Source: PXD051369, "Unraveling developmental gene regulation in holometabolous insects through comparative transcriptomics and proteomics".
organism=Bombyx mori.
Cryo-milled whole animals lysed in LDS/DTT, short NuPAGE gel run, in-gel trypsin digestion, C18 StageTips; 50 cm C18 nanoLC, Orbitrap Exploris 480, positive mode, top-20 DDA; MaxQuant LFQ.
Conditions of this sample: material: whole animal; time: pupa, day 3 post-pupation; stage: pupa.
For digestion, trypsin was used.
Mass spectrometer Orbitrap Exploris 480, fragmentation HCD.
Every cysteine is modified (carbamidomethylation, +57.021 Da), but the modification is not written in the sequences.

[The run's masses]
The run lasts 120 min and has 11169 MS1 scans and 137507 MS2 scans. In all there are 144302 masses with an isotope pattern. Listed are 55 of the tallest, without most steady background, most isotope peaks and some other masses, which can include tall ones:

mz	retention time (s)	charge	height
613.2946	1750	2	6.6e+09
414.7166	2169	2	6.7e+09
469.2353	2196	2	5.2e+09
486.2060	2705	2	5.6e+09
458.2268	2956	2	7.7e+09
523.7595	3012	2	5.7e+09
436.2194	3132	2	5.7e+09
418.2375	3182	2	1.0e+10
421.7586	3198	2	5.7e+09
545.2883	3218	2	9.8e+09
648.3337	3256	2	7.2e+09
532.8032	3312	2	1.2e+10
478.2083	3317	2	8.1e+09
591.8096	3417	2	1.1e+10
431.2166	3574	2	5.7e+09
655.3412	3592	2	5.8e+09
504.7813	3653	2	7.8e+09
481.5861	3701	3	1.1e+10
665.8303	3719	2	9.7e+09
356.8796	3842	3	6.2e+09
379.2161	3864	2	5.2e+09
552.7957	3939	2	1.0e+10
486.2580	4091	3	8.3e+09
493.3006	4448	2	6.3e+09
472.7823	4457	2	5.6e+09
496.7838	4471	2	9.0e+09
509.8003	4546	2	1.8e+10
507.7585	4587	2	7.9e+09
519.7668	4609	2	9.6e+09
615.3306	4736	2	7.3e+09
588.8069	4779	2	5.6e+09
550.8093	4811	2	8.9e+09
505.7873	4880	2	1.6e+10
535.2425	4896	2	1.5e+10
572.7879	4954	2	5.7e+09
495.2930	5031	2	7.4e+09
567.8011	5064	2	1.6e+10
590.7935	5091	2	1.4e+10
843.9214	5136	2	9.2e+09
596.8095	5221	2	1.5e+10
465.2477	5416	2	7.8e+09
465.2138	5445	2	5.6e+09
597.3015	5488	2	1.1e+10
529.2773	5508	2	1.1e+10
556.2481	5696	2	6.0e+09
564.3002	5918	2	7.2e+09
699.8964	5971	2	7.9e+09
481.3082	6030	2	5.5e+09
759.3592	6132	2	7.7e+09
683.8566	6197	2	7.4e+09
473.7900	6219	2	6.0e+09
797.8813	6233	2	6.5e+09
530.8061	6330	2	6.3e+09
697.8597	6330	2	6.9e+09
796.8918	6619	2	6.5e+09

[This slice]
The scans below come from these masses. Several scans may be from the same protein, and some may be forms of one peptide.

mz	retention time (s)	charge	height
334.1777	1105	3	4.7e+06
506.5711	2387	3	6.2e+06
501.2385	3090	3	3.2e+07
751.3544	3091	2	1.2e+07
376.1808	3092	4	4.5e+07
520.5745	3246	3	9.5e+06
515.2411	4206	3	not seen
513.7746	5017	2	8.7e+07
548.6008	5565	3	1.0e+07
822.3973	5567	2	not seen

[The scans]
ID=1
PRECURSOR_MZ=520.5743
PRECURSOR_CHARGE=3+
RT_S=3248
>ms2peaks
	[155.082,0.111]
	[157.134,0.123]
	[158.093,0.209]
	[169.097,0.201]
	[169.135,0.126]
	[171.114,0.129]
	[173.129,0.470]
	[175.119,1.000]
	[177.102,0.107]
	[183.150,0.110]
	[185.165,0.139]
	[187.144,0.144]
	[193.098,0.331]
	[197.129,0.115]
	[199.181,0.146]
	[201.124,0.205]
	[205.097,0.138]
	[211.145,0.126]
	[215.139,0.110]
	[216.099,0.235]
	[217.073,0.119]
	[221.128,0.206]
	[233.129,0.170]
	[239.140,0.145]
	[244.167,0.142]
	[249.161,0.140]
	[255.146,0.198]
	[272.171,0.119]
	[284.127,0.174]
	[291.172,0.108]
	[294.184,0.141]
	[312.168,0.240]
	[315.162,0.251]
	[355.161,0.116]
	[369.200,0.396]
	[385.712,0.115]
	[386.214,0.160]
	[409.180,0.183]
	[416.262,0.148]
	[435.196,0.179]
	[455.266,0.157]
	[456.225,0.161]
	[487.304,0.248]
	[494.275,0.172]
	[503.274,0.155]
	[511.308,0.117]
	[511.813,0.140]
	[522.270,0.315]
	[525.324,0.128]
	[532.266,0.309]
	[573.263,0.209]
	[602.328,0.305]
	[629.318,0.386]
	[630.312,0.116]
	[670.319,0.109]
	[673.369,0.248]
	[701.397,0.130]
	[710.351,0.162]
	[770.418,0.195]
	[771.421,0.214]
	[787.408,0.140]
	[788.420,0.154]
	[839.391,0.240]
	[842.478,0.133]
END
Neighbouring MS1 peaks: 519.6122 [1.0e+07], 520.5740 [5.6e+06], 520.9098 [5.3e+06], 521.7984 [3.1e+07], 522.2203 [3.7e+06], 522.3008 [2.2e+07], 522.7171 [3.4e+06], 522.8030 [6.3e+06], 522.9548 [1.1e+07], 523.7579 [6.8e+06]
Leading candidate: [+42.0106]-LYHVDM[+15.9949]NPYGHR
Match probability: 85%
Protein: Glutathione transferase o1 (732973, Q1HPV9)
Annotated peaks: y1-NH3+ (158.093), y1+ (175.119), a2+ (291.172), y5++ (315.162), y3+ (369.200), b6++ (409.180), b3+ (456.225), y4+ (532.266), y5+ (629.318), b5+ (670.319)

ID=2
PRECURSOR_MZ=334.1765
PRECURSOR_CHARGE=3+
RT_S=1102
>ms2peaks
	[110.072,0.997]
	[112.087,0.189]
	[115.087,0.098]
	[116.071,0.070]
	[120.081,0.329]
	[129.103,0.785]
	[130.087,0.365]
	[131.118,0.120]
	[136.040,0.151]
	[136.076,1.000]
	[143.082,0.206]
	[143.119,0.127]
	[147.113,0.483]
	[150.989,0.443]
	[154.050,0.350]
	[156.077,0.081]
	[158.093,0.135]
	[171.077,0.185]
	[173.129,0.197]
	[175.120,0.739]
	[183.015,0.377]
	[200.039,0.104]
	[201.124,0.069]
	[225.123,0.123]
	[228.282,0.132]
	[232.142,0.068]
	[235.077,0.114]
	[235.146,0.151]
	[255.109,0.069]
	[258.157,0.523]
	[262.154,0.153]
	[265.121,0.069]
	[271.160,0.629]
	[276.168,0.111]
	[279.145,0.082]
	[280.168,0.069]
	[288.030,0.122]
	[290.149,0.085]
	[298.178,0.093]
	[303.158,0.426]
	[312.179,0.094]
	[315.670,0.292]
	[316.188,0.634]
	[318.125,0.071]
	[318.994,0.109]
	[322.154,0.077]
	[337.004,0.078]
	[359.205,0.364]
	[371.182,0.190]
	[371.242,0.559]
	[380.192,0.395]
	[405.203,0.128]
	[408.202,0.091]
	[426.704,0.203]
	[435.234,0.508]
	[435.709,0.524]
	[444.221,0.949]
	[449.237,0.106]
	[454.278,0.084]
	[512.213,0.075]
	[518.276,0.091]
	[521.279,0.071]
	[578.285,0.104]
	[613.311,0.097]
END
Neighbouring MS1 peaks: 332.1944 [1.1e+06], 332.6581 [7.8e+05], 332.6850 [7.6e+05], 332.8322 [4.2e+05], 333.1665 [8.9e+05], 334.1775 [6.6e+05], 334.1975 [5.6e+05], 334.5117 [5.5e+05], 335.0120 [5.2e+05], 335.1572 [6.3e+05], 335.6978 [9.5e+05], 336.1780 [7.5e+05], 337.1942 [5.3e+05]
Leading candidate: IQEDRPSR
Match probability: 99%
Protein: Tripeptidyl-peptidase 2 (A0A8R1WFF1)
Annotated peaks: immonium R-NH3 (112.087), y1-NH3+ (158.093), y1+ (175.120), b2-NH3+ (225.123), y4++ (258.157), y2+ (262.154), y5++ (315.670), y3+ (359.205), y6++ (380.192), y7-NH3++ (435.709), y7++ (444.221), y5-NH3+ (613.311)

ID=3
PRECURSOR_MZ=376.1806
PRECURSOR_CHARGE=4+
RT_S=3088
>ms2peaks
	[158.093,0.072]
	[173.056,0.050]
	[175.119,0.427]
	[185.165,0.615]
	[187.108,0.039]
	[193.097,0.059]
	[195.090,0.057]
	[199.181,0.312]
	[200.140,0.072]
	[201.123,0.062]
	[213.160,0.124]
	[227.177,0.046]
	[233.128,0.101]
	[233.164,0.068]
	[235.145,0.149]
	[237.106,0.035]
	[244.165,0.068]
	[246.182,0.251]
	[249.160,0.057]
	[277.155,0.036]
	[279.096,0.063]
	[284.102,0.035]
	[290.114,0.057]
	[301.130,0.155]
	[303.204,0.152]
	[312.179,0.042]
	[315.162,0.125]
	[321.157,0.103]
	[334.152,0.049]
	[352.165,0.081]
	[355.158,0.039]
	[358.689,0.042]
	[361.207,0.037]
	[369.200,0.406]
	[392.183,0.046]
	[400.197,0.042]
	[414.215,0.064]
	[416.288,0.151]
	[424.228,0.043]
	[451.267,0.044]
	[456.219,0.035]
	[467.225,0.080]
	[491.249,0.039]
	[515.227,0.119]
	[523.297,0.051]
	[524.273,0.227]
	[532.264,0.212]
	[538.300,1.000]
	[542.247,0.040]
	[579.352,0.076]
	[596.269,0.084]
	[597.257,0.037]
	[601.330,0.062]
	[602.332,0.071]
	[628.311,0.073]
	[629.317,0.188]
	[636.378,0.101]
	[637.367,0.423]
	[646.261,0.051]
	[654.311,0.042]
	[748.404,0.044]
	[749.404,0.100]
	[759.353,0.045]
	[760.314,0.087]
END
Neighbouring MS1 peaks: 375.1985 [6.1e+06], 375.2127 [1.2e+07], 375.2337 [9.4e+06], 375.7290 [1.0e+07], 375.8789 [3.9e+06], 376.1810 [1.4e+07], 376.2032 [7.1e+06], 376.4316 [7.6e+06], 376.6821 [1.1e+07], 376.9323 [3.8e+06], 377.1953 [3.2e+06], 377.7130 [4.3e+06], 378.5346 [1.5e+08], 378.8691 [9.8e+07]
Against scan 1, this peptide measures about 58.01 Da lighter. Shared peaks include scan 1's y1+, y3+, y4+, y5+ and y5++.
Leading candidate: LYHVDMNPYGHR
Match probability: 99%
Protein: Glutathione transferase o1 (732973, Q1HPV9)
Annotated peaks: y1-NH3+ (158.093), y1+ (175.119), a2+ (249.160), b2+ (277.155), y2+ (312.179), y5++ (315.162), internal-HVD (352.165), y3+ (369.200), internal-YHV (400.197), b3+ (414.215), internal-YHVD (515.227), y4+ (532.264), b5+ (628.311), y5+ (629.317), b6+ (759.353)

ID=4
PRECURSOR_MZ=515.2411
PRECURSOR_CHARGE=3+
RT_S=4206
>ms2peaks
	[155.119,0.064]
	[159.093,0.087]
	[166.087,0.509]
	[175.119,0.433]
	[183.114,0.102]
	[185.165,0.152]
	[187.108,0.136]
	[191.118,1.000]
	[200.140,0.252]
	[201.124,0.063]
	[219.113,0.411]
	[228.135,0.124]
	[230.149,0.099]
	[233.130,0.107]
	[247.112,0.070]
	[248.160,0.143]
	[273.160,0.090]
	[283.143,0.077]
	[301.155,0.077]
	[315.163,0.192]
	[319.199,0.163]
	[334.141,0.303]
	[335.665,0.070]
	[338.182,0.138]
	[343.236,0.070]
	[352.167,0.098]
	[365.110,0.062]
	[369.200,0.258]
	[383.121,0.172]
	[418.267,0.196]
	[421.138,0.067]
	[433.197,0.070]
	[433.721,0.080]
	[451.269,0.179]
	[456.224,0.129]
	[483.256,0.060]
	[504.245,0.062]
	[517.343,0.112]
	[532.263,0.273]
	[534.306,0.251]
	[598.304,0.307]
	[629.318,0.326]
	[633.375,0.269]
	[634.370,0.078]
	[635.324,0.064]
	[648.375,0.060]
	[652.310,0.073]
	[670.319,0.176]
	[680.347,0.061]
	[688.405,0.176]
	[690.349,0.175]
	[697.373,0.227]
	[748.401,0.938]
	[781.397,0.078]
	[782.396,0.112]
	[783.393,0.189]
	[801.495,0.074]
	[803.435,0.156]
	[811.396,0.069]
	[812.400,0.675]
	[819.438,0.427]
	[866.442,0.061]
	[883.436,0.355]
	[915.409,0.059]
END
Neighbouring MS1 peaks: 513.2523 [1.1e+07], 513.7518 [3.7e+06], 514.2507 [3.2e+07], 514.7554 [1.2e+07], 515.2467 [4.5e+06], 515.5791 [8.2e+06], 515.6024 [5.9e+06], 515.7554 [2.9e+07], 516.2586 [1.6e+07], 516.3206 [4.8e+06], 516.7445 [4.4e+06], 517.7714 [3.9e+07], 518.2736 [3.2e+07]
Compared with scan 1, the neutral mass is about 16.00 Da lighter. Recurring here: that scan's b3+, b5+, y1+, y3+, y4+, y5+ and y5++.
Leading candidate: [+42.0106]-LYHVDMNPYGHR
Match probability: 70%
Protein: Glutathione transferase o1 (732973, Q1HPV9), if the peptide is right
Annotated peaks: y1+ (175.119), b2-H2O+ (301.155), y5++ (315.163), b5++ (335.665), y3+ (369.200), b3+ (456.224), y4+ (532.263), y5+ (629.318), b5-H2O+ (652.310), b5+ (670.319), b7+ (915.409)

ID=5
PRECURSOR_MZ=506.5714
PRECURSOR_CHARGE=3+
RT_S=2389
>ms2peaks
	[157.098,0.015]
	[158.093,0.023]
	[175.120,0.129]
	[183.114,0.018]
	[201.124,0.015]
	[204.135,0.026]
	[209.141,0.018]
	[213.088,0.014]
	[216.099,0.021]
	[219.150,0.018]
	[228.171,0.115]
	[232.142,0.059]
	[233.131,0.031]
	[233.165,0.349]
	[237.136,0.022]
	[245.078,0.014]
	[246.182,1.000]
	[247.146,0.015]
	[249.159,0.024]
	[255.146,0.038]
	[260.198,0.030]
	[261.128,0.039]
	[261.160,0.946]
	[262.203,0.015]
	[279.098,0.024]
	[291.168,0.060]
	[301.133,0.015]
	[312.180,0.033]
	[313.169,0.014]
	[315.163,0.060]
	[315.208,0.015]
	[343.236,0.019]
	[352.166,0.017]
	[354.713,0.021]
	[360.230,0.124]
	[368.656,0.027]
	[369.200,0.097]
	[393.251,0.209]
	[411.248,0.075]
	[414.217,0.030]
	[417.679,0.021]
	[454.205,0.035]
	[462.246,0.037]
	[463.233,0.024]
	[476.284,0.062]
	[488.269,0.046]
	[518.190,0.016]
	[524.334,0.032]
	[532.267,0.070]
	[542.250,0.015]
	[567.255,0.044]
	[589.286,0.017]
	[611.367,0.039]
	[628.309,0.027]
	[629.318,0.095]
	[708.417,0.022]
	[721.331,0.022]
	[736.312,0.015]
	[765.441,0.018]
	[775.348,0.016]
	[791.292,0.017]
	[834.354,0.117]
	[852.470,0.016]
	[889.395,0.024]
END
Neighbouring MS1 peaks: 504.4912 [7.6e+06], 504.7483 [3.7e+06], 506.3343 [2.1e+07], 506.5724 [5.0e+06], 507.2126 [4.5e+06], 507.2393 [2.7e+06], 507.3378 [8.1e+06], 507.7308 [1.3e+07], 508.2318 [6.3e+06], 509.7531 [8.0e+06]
Compared with scan 3, the neutral mass is about 16.00 Da heavier. Shared peaks include scan 3's b3+, b5+, y1+, y2+, y3+, y4+, y5+ and y5++. Moved by the same mass: scan 3's b6+ to 775.348.
Leading candidate: LYHVDM[+15.9949]NPYGHR
Match probability: 90%
Protein: Glutathione transferase o1 (732973, Q1HPV9)
Annotated peaks: y1-NH3+ (158.093), y1+ (175.120), a2+ (249.159), y2+ (312.180), y5++ (315.163), y3+ (369.200), b3+ (414.217), y4+ (532.267), b5+ (628.309), y5+ (629.318), b6+ (775.348), b7+ (889.395)

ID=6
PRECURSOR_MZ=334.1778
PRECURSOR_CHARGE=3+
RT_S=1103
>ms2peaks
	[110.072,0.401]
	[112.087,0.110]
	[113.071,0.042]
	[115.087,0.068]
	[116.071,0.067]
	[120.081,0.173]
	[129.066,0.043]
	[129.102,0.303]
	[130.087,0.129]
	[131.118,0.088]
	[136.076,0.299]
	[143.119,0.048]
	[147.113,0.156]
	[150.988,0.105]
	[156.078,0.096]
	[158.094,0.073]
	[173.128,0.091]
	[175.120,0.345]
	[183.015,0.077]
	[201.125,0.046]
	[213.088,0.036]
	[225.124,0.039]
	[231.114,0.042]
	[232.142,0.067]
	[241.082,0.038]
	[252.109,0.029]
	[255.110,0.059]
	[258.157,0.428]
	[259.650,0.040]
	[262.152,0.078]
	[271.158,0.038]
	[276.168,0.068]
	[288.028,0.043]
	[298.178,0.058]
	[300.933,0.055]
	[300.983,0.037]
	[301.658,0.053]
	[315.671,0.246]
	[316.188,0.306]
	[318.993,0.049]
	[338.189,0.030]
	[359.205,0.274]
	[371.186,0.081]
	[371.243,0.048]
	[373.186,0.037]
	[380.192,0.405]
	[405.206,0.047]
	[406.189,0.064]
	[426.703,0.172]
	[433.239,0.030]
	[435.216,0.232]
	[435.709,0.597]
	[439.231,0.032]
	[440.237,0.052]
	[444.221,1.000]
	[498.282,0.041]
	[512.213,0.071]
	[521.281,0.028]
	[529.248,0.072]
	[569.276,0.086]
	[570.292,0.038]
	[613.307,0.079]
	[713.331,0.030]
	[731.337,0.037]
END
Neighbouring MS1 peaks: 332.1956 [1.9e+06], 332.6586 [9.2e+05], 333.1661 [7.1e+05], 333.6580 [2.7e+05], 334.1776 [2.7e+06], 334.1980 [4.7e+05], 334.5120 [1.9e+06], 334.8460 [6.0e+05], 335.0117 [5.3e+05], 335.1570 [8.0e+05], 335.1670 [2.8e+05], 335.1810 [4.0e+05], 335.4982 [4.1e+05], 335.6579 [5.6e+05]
Same precursor as scan 2 and at about the same time. Shared peaks include that scan's y1+, y2+, y3+, y4++, y5++, y6++ and y7++.
Leading candidate: IQEDRPSR
Match probability: 99%
Protein: Tripeptidyl-peptidase 2 (A0A8R1WFF1)
Annotated peaks: immonium R-NH3 (112.087), y1-NH3+ (158.094), y1+ (175.120), b2-NH3+ (225.124), y4++ (258.157), y2+ (262.152), y5++ (315.671), y3+ (359.205), y6++ (380.192), y7-H2O++ (435.216), y7-NH3++ (435.709), y7++ (444.221), y4-NH3+ (498.282), y5-NH3+ (613.307)

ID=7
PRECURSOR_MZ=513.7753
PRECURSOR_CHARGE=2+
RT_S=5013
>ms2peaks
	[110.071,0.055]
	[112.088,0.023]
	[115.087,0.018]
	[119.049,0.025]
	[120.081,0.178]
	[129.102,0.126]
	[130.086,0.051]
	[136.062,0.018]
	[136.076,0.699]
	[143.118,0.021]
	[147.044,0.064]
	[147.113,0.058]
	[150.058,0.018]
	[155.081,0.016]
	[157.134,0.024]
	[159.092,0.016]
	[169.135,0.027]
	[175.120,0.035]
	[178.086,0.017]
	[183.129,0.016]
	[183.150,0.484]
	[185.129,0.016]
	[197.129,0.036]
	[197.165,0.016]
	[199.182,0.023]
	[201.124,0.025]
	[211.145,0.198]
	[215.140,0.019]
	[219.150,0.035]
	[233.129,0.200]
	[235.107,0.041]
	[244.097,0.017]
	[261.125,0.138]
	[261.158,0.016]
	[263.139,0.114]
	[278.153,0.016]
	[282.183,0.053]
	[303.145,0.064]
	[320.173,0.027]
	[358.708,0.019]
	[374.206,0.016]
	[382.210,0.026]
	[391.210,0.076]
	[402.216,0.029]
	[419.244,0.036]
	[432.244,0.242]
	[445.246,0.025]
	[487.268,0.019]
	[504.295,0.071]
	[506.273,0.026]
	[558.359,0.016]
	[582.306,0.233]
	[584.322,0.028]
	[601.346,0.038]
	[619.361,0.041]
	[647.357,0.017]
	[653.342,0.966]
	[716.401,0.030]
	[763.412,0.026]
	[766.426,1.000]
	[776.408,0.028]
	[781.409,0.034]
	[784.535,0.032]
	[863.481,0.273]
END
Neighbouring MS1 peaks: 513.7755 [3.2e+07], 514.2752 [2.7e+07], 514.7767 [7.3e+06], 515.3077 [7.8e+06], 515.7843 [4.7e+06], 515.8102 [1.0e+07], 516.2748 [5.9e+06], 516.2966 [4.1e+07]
Leading candidate: YPLAYRPF
Match probability: 99%
Protein: Tripeptidyl-peptidase 2 (A0A8R1WFF1)
Annotated peaks: immonium R-NH3 (112.088), immonium F (120.081), immonium Y (136.076), internal-LA-CO (157.134), internal-PL-CO (183.150), internal-LA (185.129), internal-PL (211.145), a2+ (233.129), internal-AY (235.107), b2+ (261.125), y2+ (263.139), internal-PLA (282.183), internal-YR (320.173), b3+ (374.206), internal-AYR (391.210), y3-NH3+ (402.216), y3+ (419.244), y7++ (432.244), b4+ (445.246), internal-LAYR (504.295), y4+ (582.306), internal-PLAYR (601.346), y5+ (653.342), y6+ (766.426), y7+ (863.481)

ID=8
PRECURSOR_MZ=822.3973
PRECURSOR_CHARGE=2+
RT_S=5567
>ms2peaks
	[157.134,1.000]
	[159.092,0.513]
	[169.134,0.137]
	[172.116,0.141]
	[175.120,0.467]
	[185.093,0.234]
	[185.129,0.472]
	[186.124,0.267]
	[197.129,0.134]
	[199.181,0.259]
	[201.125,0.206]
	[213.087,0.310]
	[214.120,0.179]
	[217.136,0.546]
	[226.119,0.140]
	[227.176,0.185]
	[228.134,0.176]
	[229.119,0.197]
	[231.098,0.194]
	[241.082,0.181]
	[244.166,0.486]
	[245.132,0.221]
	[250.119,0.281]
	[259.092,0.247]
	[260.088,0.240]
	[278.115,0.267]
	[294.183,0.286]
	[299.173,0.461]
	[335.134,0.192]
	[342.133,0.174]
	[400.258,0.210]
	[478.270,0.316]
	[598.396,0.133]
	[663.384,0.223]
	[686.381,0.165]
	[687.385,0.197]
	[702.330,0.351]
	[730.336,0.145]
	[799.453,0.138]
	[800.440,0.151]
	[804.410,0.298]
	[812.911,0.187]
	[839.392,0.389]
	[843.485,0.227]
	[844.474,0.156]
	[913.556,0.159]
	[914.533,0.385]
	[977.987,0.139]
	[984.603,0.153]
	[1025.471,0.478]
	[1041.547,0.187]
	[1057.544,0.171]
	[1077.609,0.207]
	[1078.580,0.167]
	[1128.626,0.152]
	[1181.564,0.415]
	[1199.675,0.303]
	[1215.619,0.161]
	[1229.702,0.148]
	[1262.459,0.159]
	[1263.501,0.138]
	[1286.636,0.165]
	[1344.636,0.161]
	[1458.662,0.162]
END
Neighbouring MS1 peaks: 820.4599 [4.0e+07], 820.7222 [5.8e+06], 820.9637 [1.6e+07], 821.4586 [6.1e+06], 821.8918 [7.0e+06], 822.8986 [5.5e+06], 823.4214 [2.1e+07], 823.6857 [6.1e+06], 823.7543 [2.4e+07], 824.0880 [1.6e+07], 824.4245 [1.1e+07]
Leading candidate: AINYGVWHCFTFK as its M+1 isotope
Match probability: 99%
Protein: Tripeptidyl-peptidase 2 (A0A8R1WFF1)
Annotated peaks: a2+ (157.134), immonium W (159.092), b2+ (185.129), y2+ (294.183), b3+ (299.173), internal-NYG (335.134), y5+ (702.330), b7+ (804.410), y6+ (839.392), y7+ (1025.471), y9+ (1181.564), y10+ (1344.636), y11+ (1458.662)

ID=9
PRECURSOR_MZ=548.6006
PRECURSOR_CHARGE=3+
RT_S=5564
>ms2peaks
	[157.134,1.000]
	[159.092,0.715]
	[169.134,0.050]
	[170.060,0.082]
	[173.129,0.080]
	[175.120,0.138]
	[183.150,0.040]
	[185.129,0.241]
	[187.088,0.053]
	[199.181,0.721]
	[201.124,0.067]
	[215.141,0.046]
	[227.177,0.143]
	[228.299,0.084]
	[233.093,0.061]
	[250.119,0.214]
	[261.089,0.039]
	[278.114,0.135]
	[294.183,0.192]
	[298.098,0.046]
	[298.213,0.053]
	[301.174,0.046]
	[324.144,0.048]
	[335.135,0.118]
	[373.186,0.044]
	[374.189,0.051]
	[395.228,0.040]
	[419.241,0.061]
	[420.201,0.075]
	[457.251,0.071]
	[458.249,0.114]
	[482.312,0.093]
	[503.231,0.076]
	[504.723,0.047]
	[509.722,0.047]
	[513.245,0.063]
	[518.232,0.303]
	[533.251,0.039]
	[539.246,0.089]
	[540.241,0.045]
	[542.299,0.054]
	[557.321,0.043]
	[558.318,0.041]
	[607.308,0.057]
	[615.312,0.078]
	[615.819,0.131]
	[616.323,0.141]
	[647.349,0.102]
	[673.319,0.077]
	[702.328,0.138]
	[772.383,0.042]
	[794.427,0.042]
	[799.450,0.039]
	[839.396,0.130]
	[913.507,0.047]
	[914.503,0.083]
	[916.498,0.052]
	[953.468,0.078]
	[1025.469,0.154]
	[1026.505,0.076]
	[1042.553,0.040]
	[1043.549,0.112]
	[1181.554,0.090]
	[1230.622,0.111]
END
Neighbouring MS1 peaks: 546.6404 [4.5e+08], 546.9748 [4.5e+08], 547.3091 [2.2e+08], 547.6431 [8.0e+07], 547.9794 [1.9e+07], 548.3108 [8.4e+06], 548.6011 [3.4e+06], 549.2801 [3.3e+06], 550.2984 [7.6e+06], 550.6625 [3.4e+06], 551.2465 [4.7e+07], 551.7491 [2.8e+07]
Leading candidate: AINYGVWHCFTFK as its M+1 isotope
Match probability: 98%
Protein: Tripeptidyl-peptidase 2 (A0A8R1WFF1)
Annotated peaks: a2+ (157.134), immonium W (159.092), b2+ (185.129), y2+ (294.183), internal-NYG (335.135), y3+ (395.228), y6++ (420.201), y7-NH3++ (504.723), y7++ (513.245), y4+ (542.299), y5+ (702.328), y6+ (839.396), y7+ (1025.469), y9+ (1181.554)

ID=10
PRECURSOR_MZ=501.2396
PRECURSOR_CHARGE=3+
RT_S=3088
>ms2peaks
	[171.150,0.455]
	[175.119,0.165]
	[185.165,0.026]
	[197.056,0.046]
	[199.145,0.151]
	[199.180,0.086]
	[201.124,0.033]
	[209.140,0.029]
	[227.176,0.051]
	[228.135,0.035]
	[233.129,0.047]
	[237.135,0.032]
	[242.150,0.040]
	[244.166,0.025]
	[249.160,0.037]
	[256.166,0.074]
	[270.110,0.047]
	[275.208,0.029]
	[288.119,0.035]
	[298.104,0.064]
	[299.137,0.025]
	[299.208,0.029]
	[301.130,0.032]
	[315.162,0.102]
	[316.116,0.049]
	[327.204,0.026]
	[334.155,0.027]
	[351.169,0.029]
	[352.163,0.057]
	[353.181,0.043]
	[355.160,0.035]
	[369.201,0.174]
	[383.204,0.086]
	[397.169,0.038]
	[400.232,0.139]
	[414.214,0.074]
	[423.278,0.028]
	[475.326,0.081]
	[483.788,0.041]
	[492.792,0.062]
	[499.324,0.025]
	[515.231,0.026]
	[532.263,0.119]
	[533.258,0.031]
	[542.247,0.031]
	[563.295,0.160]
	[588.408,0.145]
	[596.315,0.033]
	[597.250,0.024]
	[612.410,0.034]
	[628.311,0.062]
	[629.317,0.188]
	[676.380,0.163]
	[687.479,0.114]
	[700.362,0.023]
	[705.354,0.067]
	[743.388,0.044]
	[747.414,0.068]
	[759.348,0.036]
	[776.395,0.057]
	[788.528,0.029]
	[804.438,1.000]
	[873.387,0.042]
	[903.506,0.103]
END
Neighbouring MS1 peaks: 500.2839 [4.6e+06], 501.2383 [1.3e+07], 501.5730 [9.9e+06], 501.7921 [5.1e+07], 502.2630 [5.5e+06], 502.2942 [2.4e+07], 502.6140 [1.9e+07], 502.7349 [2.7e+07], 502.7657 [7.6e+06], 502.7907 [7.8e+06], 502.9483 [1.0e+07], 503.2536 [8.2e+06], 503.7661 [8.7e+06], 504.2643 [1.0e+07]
Same neutral mass as scan 3, at another charge and at about the same time. Shared peaks include scan 3's b3+, b5+, b6+, y1+, y3+, y4+, y5+ and y5++.
Leading candidate: LYHVDMNPYGHR
Match probability: 99%
Protein: Glutathione transferase o1 (732973, Q1HPV9)
Annotated peaks: y1+ (175.119), a2+ (249.160), y5++ (315.162), y3+ (369.201), b3+ (414.214), y4+ (532.263), b5+ (628.311), y5+ (629.317), b6+ (759.348), b7+ (873.387)
Probably co-isolated: VVGALYPQR (2+), giving b2+ (199.145), b3+ (256.166), b4+ (327.204), y3+ (400.232), y4+ (563.295), y5+ (676.380), y6+ (747.414), y7+ (804.438), y8+ (903.506)

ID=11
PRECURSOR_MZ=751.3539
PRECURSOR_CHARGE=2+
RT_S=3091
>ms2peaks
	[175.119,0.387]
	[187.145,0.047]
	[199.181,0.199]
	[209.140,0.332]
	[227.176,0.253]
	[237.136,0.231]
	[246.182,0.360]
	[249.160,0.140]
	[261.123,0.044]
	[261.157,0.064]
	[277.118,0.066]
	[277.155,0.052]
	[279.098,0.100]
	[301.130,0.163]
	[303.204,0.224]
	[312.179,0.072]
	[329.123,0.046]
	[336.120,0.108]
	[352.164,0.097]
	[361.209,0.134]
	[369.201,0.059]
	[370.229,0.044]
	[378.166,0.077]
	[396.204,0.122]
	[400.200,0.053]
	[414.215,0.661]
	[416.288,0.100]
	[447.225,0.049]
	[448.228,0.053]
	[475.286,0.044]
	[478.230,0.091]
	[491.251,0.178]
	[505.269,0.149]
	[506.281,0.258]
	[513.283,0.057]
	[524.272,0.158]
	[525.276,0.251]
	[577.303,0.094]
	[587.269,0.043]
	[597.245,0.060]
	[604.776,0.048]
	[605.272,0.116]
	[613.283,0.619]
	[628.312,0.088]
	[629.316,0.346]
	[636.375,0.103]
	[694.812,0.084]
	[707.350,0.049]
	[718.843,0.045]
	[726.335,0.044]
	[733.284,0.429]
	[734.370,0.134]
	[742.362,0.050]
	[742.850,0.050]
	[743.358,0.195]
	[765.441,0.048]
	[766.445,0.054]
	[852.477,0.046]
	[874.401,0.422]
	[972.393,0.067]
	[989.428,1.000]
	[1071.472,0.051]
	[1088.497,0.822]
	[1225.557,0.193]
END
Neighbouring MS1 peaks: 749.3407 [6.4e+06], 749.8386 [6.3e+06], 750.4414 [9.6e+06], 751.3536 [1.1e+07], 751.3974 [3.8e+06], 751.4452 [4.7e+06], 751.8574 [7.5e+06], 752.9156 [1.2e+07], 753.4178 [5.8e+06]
The same neutral mass as scan 3, at another charge and at about the same time. Shared peaks include that scan's b2+, b3+, b5+, y1+, y2+, y3+ and y5+.
Leading candidate: LYHVDMNPYGHR
Match probability: 99%
Protein: Glutathione transferase o1 (732973, Q1HPV9)
Annotated peaks: y1+ (175.119), internal-HV-CO (209.140), internal-HV (237.136), a2+ (249.160), internal-PY (261.123), b2+ (277.155), internal-YH (301.130), y2+ (312.179), internal-HVD (352.164), y3+ (369.201), b3-H2O+ (396.204), internal-YHV (400.200), b3+ (414.215), b4+ (513.283), y10++ (613.283), b5+ (628.312), y5+ (629.316), y11++ (694.812), y6-NH3+ (726.335), precursor-NH3++ (742.850), y6+ (743.358), y7+ (874.401), y8-NH3+ (972.393), y8+ (989.428), y9-NH3+ (1071.472), y9+ (1088.497), y10+ (1225.557)

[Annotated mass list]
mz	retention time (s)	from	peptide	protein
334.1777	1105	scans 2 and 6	IQEDRPSR	Tripeptidyl-peptidase 2 (A0A8R1WFF1)
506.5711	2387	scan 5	LYHVDM[+15.9949]NPYGHR	Glutathione transferase o1 (Q1HPV9)
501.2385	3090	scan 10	LYHVDMNPYGHR	Glutathione transferase o1 (Q1HPV9)
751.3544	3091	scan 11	LYHVDMNPYGHR	Glutathione transferase o1 (Q1HPV9)
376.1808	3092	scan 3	LYHVDMNPYGHR	Glutathione transferase o1 (Q1HPV9)
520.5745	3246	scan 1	[+42.0106]-LYHVDM[+15.9949]NPYGHR	Glutathione transferase o1 (Q1HPV9)
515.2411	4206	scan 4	[+42.0106]-LYHVDMNPYGHR (uncertain)	Glutathione transferase o1 (Q1HPV9), if the peptide is right
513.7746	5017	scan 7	YPLAYRPF	Tripeptidyl-peptidase 2 (A0A8R1WFF1)
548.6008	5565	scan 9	AINYGVWHCFTFK as its M+1 isotope	Tripeptidyl-peptidase 2 (A0A8R1WFF1)
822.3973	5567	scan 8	AINYGVWHCFTFK as its M+1 isotope	Tripeptidyl-peptidase 2 (A0A8R1WFF1)

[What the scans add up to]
- Scans 2, 6, 7, 8 and 9: 3 peptides of Tripeptidyl-peptidase 2 (A0A8R1WFF1). These scans cover residues 1264-1276, 1288-1295 and 1325-1332 of its 1332 residues.